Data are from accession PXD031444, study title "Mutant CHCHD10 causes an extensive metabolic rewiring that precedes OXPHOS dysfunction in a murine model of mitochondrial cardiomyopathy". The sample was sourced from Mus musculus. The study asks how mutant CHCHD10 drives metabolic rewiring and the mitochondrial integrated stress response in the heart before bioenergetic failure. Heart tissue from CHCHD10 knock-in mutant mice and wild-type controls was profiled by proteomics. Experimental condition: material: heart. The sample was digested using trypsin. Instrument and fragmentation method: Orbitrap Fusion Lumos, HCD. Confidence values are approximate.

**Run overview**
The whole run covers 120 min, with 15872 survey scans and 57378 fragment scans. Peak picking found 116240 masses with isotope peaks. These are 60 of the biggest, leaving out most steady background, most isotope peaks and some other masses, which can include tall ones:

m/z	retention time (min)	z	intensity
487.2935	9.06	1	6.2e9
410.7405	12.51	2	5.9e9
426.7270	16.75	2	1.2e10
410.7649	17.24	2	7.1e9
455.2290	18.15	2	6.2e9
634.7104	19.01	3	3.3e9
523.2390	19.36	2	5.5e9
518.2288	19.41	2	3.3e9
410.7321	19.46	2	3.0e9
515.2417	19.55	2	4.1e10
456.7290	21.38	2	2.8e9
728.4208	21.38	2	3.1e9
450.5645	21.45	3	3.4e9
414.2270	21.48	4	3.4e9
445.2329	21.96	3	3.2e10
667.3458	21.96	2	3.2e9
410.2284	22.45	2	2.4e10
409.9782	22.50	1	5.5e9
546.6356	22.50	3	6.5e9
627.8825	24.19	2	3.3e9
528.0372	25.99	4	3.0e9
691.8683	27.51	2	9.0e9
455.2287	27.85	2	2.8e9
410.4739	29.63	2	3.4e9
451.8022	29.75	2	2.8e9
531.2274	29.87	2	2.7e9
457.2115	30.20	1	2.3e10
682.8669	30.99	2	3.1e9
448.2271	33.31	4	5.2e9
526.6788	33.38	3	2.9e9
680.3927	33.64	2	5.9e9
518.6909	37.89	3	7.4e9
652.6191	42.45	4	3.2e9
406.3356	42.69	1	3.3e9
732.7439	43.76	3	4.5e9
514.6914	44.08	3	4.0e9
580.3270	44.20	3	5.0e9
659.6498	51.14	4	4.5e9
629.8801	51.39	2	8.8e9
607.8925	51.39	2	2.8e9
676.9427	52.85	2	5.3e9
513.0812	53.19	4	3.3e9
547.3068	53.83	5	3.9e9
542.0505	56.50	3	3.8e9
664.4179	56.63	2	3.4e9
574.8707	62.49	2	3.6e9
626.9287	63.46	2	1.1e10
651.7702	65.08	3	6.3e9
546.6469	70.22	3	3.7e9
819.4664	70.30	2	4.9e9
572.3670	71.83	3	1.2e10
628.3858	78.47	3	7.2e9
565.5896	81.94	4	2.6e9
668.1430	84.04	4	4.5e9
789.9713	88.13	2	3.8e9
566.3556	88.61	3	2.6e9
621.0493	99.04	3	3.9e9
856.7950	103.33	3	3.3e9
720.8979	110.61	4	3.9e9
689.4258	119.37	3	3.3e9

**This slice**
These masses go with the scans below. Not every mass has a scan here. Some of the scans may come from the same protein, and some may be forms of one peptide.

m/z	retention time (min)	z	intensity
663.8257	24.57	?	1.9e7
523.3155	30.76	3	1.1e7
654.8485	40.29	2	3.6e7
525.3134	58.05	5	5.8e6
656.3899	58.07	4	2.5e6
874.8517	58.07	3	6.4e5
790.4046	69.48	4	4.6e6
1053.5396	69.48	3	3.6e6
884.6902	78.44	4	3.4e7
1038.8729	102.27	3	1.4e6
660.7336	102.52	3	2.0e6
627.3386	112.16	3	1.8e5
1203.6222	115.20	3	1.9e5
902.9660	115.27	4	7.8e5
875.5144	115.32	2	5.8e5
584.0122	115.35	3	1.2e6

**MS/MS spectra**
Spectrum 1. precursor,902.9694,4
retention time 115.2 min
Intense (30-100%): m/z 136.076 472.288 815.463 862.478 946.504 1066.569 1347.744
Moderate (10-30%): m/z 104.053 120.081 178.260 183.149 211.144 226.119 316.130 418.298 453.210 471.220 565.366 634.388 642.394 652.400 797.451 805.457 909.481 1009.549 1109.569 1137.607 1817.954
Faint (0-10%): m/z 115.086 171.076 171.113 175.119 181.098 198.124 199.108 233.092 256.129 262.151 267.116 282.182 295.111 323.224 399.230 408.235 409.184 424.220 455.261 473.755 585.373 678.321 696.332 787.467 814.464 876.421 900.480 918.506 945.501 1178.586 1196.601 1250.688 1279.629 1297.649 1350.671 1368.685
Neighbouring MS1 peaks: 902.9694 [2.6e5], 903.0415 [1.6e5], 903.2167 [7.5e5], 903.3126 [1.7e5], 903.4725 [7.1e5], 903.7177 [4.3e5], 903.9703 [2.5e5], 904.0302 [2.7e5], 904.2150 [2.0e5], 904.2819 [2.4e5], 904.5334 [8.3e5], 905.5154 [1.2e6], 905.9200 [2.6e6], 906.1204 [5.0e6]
Top candidate: [TMTpro]-LFSYMYSTAPTPQPGTGGTPLAGFGYGLPISR
Assignment confidence: 99%
Annotation: 104.053 (imm(M)) | 120.081 (imm(F)) | 136.076 (imm(Y)) | 171.113 (int. GL) | 175.119 (y1) | 181.098 (int. PT-H2O) | 183.149 (int. PL-CO) | 198.124 (int. PQ-CO) | 199.108 (int. PT) | 211.144 (int. PL) | 226.119 (int. PQ) | 256.129 (int. PGT) | 262.151 (y2) | 267.116 (int. YM-CO) | 282.182 (int. PLA) | 295.111 (int. YM) | 418.298 (b1) | 424.220 (int. PTPQ) | 455.261 (y4-NH3) | 471.220 (int. PGTGGT) | 472.288 (y4) | 565.366 (b2) | 585.373 (y5) | 634.388 (b3-H2O) | 642.394 (y6) | 652.400 (b3) | 787.467 (a4) | 797.451 (b4-H2O) | 805.457 (y7) | 815.463 (b4) | 862.478 (y8) | 900.480 (y19-H2O(2+)) | 909.481 (y19(2+)) | 918.506 (a5) | 946.504 (b5) | 1009.549 (y9) | 1066.569 (y10) | 1109.569 (b6) | 1137.607 (y11) | 1178.586 (b7-H2O) | 1196.601 (b7) | 1250.688 (y12) | 1279.629 (b8-H2O) | 1297.649 (b8) | 1347.744 (y13) | 1350.671 (b9-H2O) | 1368.685 (b9) | 1817.954 (y19)

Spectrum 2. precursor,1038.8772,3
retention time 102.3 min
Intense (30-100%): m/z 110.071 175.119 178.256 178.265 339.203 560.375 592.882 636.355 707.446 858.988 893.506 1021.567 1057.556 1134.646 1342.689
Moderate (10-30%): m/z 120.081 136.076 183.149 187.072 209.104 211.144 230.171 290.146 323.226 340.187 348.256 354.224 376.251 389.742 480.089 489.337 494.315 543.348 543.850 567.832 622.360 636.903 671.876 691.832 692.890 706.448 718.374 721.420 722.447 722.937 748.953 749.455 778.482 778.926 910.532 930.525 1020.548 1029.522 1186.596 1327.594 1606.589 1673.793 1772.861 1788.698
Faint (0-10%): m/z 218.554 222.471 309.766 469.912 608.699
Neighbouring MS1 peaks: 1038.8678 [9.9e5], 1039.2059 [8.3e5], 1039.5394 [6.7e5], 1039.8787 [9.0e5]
Top candidate: [TMTpro]-AIAFADQLHAVDTDGVEPLESVLEDR
Assignment confidence: 90%
Annotation: 110.071 (imm(H)) | 120.081 (imm(F)) | 175.119 (y1) | 183.149 (int. PL-CO) | 187.072 (int. AD) | 209.104 (int. HA) | 211.144 (int. PL) | 290.146 (y2) | 340.187 (int. EPL) | 348.256 (a1) | 376.251 (b1) | 489.337 (b2) | 560.375 (b3) | 636.355 (b9(2+)) | 671.876 (b10(2+)) | 707.446 (b4) | 718.374 (y6) | 721.420 (b11(2+)) | 778.482 (b5) | 778.926 (b12(2+)) | 893.506 (b6) | 1021.567 (b7) | 1029.522 (b17(2+)) | 1057.556 (y9) | 1134.646 (b8) | 1186.596 (y10) | 1342.689 (y12) | 1673.793 (y15) | 1772.861 (y16)

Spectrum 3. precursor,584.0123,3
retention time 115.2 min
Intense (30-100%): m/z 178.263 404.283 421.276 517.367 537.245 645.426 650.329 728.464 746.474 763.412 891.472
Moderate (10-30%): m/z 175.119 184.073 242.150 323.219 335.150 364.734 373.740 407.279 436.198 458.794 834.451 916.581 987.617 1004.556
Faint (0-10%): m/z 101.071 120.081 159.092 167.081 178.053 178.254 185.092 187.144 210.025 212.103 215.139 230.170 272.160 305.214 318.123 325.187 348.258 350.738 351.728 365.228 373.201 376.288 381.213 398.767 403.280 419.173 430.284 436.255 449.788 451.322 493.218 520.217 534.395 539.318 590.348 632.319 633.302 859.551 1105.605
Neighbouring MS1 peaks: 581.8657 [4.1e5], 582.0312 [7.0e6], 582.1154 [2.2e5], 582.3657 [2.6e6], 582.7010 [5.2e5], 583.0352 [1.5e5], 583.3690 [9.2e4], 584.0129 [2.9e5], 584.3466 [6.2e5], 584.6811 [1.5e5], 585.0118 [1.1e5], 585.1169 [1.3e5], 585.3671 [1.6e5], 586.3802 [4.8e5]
Top candidate: [TMTpro]-VLQTLGALLTTC[Carbamidomethyl]R
Assignment confidence: 99%
Annotation: 101.071 (imm(Q)) | 175.119 (y1) | 187.144 (int. TL-CO) | 215.139 (int. TL) | 242.150 (int. LQ) | 272.160 (int. TLG) | 305.214 (cleaved tag) | 318.123 (y2-NH3) | 335.150 (y2) | 373.201 (y6-H2O(2+)) | 376.288 (a1) | 404.283 (b1) | 419.173 (y3-NH3) | 436.198 (y3) | 517.367 (b2) | 520.217 (y4-NH3) | 537.245 (y4) | 632.319 (y5-H2O) | 633.302 (y5-NH3) | 645.426 (b3) | 650.329 (y5) | 728.464 (b4-H2O) | 746.474 (b4) | 763.412 (y6) | 834.451 (y7) | 859.551 (b5) | 891.472 (y8) | 916.581 (b6) | 987.617 (b7) | 1004.556 (y9) | 1105.605 (y10)

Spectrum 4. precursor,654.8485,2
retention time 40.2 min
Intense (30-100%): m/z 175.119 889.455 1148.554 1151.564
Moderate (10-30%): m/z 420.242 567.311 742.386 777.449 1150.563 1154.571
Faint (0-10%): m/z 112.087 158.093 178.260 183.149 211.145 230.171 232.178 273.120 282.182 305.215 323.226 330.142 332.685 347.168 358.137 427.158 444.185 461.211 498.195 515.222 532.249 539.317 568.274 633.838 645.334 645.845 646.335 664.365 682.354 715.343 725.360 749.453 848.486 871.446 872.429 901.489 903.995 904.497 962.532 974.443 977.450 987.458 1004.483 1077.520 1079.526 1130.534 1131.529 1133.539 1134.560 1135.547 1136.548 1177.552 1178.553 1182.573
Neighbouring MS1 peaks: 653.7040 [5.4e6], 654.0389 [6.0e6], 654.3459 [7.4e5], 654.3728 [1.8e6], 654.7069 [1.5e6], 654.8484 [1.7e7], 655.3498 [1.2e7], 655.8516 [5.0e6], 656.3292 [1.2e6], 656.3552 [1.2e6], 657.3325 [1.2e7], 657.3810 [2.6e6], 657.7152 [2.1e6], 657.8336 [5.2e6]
Top candidate: [TMTpro]-DFPIANGDR
Assignment confidence: 99%
Annotation: 112.087 (imm(R-NH3)) | 158.093 (y1-NH3) | 175.119 (y1) | 183.149 (int. PI-CO) | 211.145 (int. PI) | 273.120 (y2-NH3) | 282.182 (int. PIA) | 305.215 (cleaved tag) | 330.142 (y3-NH3) | 347.168 (y3) | 358.137 (int. ANGD) | 420.242 (b1) | 444.185 (y4-NH3) | 461.211 (y4) | 515.222 (y5-NH3) | 532.249 (y5) | 539.317 (a2) | 567.311 (b2) | 568.274 (int. PIANGD) | 645.334 (y6) | 645.845 (precursor-H2O(2+)) | 646.335 (precursor-NH3(2+)) | 664.365 (b3) | 725.360 (y7-NH3) | 742.386 (y7) | 749.453 (a4) | 777.449 (b4) | 848.486 (b5) | 871.446 (y8-H2O) | 872.429 (y8-NH3) | 889.455 (y8) | 962.532 (b6)

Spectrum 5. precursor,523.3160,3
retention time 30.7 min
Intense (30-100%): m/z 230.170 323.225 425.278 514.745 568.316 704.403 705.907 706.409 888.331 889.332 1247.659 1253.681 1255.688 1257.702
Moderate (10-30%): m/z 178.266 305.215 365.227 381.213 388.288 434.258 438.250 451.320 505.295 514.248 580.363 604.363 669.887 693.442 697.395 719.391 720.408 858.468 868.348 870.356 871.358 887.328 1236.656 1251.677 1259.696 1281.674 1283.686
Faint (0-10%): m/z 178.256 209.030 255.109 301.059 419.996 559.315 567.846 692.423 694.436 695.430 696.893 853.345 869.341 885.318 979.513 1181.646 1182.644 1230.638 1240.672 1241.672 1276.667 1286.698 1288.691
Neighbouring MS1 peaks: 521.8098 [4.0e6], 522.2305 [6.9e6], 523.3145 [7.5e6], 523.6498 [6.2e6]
Top candidate: [TMTpro]-EAVDRLEK[TMTpro]
Assignment confidence: 95%
Annotation: 305.215 (cleaved tag) | 425.278 (y4(2+)) | 434.258 (b1) | 438.250 (b5(2+)) | 451.320 (y1) | 505.295 (b2) | 559.315 (b7(2+)) | 567.846 (y7(2+)) | 580.363 (y2) | 604.363 (b3) | 693.442 (y3) | 719.391 (b4) | 858.468 (b5-NH3)

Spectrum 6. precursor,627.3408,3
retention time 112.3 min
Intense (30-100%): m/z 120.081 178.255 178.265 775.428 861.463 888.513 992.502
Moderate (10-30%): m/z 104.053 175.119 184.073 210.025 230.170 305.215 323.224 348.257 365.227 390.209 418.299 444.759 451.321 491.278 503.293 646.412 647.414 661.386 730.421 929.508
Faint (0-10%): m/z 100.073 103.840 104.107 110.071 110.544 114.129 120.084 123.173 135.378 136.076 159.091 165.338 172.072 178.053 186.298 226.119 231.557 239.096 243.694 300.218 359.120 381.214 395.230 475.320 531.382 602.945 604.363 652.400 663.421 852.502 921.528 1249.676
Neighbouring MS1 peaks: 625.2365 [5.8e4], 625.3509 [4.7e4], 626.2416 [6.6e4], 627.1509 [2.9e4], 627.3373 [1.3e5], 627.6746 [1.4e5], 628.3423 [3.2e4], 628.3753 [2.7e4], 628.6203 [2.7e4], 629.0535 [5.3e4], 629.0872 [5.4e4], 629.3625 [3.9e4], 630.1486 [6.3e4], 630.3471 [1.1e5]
Top candidate: [TMTpro]-ADLGNIMMNLLSQR
Assignment confidence: 99%
Annotation: 104.053 (imm(M)) | 172.072 (int. GN) | 175.119 (y1) | 305.215 (cleaved tag) | 348.257 (a1) | 390.209 (y3) | 491.278 (b2) | 503.293 (y4) | 604.363 (b3) | 661.386 (b4) | 730.421 (y6) | 775.428 (b5) | 861.463 (y7) | 888.513 (b6) | 992.502 (y8)

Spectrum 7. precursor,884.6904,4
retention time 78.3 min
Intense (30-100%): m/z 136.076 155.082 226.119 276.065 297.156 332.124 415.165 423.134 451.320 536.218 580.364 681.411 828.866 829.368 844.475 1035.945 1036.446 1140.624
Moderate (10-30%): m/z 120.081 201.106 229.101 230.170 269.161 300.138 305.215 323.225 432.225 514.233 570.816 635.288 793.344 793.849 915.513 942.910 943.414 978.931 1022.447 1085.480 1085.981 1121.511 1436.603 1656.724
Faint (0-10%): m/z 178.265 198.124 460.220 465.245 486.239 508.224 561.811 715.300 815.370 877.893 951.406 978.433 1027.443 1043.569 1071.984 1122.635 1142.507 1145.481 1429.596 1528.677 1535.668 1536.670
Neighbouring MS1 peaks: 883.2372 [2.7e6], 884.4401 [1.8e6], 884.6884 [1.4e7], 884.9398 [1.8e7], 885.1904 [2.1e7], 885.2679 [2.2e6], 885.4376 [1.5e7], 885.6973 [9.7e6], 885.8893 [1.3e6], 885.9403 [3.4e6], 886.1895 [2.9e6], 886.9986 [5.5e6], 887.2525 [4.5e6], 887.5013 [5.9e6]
Top candidate: DC[Carbamidomethyl]FIVYQGHHGDVGAPMADVILPGAAYTEK[TMTpro]
Assignment confidence: 99%
Annotation: 120.081 (imm(F)) | 136.076 (imm(Y)) | 155.082 (int. PG) | 201.106 (int. PM-CO) | 226.119 (int. GAP) | 229.101 (int. PM) | 276.065 (b2) | 297.156 (int. PGAA) | 300.138 (int. APM) | 305.215 (cleaved tag) | 415.165 (int. PMAD) | 423.134 (b3) | 451.320 (y1) | 460.220 (int. PGAAY) | 508.224 (a4) | 514.233 (int. PMADV) | 536.218 (b4) | 561.811 (y8-H2O(2+)) | 570.816 (y8(2+)) | 580.364 (y2) | 635.288 (b5) | 681.411 (y3) | 715.300 (b12(2+)) | 793.344 (b14(2+)) | 793.849 (b14(2+) iso1) | 828.866 (b15(2+)) | 829.368 (b15(2+) iso1) | 844.475 (y4) | 915.513 (y5) | 942.910 (b17(2+)) | 943.414 (b17(2+) iso1) | 978.433 (b18(2+)) | 978.931 (b18(2+) iso1) | 1035.945 (b19(2+)) | 1036.446 (b19(2+) iso1) | 1043.569 (y7) | 1085.480 (b20(2+)) | 1085.981 (b20(2+) iso1) | 1140.624 (y8) | 1429.596 (b12) | 1528.677 (b13) | 1656.724 (b15)

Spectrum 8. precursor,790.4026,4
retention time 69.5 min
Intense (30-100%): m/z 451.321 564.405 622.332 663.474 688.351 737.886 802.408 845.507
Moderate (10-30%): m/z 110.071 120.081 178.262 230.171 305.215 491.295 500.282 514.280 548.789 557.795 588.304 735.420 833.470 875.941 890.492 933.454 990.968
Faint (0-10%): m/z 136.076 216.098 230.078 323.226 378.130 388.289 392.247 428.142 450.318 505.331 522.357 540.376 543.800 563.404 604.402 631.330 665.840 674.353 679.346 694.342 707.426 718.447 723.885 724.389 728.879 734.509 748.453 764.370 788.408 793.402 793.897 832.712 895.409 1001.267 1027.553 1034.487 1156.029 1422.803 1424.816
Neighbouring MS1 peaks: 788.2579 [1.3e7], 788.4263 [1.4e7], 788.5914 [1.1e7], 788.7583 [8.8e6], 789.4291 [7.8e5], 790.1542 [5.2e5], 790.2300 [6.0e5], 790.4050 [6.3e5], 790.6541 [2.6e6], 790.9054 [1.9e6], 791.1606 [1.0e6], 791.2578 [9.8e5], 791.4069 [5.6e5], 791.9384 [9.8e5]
Top candidate: [TMTpro]-SIVNN[Deamidated]GHSFNVEFDDSQDNAVLK[TMTpro]
Assignment confidence: 98%
Annotation: 110.071 (imm(H)) | 120.081 (imm(F)) | 216.098 (int. SQ) | 230.078 (int. NN[Deamidated]) | 305.215 (cleaved tag) | 378.130 (int. FDD) | 392.247 (b1) | 451.321 (y1) | 505.331 (b2) | 514.280 (b7(2+)) | 548.789 (b8-H2O(2+)) | 557.795 (b8(2+)) | 564.405 (y2) | 604.402 (b3) | 631.330 (b9(2+)) | 663.474 (y3) | 679.346 (b10-H2O(2+)) | 688.351 (b10(2+)) | 718.447 (b4) | 728.879 (b11-H2O(2+)) | 734.509 (y4) | 737.886 (b11(2+)) | 793.402 (b12-H2O(2+)) | 793.897 (b12-NH3(2+)) | 802.408 (b12(2+)) | 833.470 (b5) | 875.941 (b13(2+)) | 890.492 (b6) | 933.454 (b14(2+)) | 990.968 (b15(2+)) | 1027.553 (b7) | 1034.487 (b16(2+)) | 1156.029 (b18(2+))

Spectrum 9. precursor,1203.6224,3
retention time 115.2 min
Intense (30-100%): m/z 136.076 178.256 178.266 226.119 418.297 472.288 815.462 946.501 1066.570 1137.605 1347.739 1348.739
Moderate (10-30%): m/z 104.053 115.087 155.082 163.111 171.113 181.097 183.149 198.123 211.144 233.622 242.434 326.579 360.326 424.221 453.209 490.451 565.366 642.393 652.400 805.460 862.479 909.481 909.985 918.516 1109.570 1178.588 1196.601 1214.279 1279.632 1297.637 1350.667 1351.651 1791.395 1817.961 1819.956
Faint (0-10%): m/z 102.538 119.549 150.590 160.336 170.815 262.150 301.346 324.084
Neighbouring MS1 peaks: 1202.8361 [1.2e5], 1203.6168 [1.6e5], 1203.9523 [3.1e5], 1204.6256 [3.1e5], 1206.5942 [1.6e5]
The same neutral mass as scan 1, at another charge and at about the same time. Shared peaks include scan 1's y6, y7, y8, y10, y11, y13, y19 and y19(2+).
Top candidate: [TMTpro]-LFSYMYSTAPTPQPGTGGTPLAGFGYGLPISR
Assignment confidence: 99%
Annotation: 104.053 (imm(M)) | 136.076 (imm(Y)) | 155.082 (int. PG) | 171.113 (int. GL) | 183.149 (int. PL-CO) | 198.123 (int. PQ-CO) | 211.144 (int. PL) | 226.119 (int. PQ) | 262.150 (y2) | 418.297 (b1) | 424.221 (int. PTPQ) | 472.288 (y4) | 565.366 (b2) | 642.393 (y6) | 652.400 (b3) | 805.460 (y7) | 815.462 (b4) | 862.479 (y8) | 909.481 (y19(2+)) | 909.985 (y19(2+) iso1) | 946.501 (b5) | 1066.570 (y10) | 1109.570 (b6) | 1137.605 (y11) | 1178.588 (b7-H2O) | 1196.601 (b7) | 1279.632 (b8-H2O) | 1297.637 (b8) | 1347.739 (y13) | 1348.739 (y13 iso1) | 1350.667 (b9-H2O) | 1817.961 (y19)

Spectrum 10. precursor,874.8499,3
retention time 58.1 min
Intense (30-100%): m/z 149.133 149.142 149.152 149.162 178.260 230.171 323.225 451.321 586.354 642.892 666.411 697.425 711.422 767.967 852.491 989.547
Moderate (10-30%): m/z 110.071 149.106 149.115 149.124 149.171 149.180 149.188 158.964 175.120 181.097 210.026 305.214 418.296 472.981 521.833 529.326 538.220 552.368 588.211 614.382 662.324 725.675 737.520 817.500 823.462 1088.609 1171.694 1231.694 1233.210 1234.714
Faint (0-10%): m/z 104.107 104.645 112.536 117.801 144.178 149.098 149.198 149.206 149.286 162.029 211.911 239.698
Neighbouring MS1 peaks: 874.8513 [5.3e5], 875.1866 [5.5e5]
Top candidate: [TMTpro]-K[TMTpro]YAAELHLVHWNTK[TMTpro]
Assignment confidence: 99%
Annotation: 110.071 (imm(H)) | 305.214 (cleaved tag) | 451.321 (y1) | 521.833 (b4(2+)) | 552.368 (y2) | 586.354 (b5(2+)) | 642.892 (b6(2+)) | 666.411 (y3) | 711.422 (b7(2+)) | 737.520 (b1) | 767.967 (b8(2+)) | 817.500 (b9(2+)) | 852.491 (y4) | 989.547 (y5) | 1088.609 (y6) | 1171.694 (b5)

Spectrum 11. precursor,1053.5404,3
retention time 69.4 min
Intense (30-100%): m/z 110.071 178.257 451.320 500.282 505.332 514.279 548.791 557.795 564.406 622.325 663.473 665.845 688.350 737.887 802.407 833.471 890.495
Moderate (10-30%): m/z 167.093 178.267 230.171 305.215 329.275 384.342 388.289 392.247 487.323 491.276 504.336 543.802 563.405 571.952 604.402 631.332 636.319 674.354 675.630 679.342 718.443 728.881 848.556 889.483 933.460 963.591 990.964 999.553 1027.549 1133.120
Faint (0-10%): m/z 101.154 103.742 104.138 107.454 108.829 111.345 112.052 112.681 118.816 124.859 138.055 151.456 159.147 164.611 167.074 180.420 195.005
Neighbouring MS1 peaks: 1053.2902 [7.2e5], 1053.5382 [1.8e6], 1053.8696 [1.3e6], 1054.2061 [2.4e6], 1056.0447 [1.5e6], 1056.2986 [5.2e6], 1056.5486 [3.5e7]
Same neutral mass as scan 8, in a different charge state and at about the same time. Recurring here: scan 8's b10(2+), b11(2+), b12(2+), b14(2+), b15(2+), y1, y2 and y3.
Top candidate: [TMTpro]-SIVNN[Deamidated]GHSFNVEFDDSQDNAVLK[TMTpro]
Assignment confidence: 99%
Annotation: 110.071 (imm(H)) | 305.215 (cleaved tag) | 392.247 (b1) | 451.320 (y1) | 487.323 (b2-H2O) | 505.332 (b2) | 514.279 (b7(2+)) | 548.791 (b8-H2O(2+)) | 557.795 (b8(2+)) | 564.406 (y2) | 604.402 (b3) | 622.325 (b9-H2O(2+)) | 631.332 (b9(2+)) | 663.473 (y3) | 679.342 (b10-H2O(2+)) | 688.350 (b10(2+)) | 718.443 (b4) | 728.881 (b11-H2O(2+)) | 737.887 (b11(2+)) | 802.407 (b12(2+)) | 833.471 (b5) | 848.556 (y5) | 890.495 (b6) | 933.460 (b14(2+)) | 963.591 (y6) | 990.964 (b15(2+)) | 999.553 (a7) | 1027.549 (b7)

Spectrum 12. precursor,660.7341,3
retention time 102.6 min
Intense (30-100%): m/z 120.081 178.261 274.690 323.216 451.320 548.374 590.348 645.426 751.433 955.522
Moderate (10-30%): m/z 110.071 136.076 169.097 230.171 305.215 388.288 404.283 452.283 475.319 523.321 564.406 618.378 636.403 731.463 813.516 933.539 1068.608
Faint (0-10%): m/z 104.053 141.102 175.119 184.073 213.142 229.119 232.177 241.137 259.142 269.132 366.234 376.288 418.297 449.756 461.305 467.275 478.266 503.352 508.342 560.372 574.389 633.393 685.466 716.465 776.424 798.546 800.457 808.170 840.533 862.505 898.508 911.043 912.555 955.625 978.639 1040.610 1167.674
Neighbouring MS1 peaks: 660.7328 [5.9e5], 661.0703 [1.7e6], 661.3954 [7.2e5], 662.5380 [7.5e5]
Top candidate: [TMTpro]-FALDFGLVPAPPK[TMTpro]
Assignment confidence: 99%
Annotation: 120.081 (imm(F)) | 141.102 (int. PA-CO) | 169.097 (int. PA) | 229.119 (int. LD) | 274.690 (y2(2+)) | 305.215 (cleaved tag) | 323.216 (y3(2+)) | 451.320 (y1) | 452.283 (b1) | 523.321 (b2) | 548.374 (y2) | 636.403 (b3) | 645.426 (y3) | 716.465 (y4) | 751.433 (b4) | 813.516 (y5) | 898.508 (b5) | 955.522 (b6) | 1040.610 (a7) | 1068.608 (b7) | 1167.674 (b8)

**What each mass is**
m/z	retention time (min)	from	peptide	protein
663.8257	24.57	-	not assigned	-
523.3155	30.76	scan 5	[TMTpro]-EAVDRLEK[TMTpro]	Gatc
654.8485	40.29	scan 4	[TMTpro]-DFPIANGDR	Ca2
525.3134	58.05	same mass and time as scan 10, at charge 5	[TMTpro]-K[TMTpro]YAAELHLVHWNTK[TMTpro]	Ca2
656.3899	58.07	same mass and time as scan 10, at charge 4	[TMTpro]-K[TMTpro]YAAELHLVHWNTK[TMTpro]	Ca2
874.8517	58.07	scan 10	[TMTpro]-K[TMTpro]YAAELHLVHWNTK[TMTpro]	Ca2
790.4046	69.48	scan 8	[TMTpro]-SIVNN[Deamidated]GHSFNVEFDDSQDNAVLK[TMTpro]	Ca2
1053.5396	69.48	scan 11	[TMTpro]-SIVNN[Deamidated]GHSFNVEFDDSQDNAVLK[TMTpro]	Ca2
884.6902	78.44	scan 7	DC[Carbamidomethyl]FIVYQGHHGDVGAPMADVILPGAAYTEK[TMTpro]	Ndufs1
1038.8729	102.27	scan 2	[TMTpro]-AIAFADQLHAVDTDGVEPLESVLEDR	Gatc
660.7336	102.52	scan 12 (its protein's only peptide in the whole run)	[TMTpro]-FALDFGLVPAPPK[TMTpro]	L3hypdh (rests on one peptide)
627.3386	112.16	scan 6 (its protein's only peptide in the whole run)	[TMTpro]-ADLGNIMMNLLSQR	Xirp2 (rests on one peptide)
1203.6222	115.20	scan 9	[TMTpro]-LFSYMYSTAPTPQPGTGGTPLAGFGYGLPISR	Pdk2
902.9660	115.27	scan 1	[TMTpro]-LFSYMYSTAPTPQPGTGGTPLAGFGYGLPISR	Pdk2
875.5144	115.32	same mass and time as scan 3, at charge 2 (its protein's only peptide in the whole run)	[TMTpro]-VLQTLGALLTTC[Carbamidomethyl]R	Sil1 (rests on one peptide)
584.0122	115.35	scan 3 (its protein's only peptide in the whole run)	[TMTpro]-VLQTLGALLTTC[Carbamidomethyl]R	Sil1 (rests on one peptide)

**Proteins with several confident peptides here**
- Scans 2 and 5: 2 peptides of Glutamyl-tRNA(Gln) amidotransferase subunit C, mitochondrial (Gatc, Q8CBY0). These scans cover residues 70-103 of its 155 residues.
- Scans 4, 8, 10 and 11: 3 peptides of Carbonic anhydrase 2 (Ca2, P00920). These scans cover residues 19-27, 58-80 and 113-126 of its 260 residues.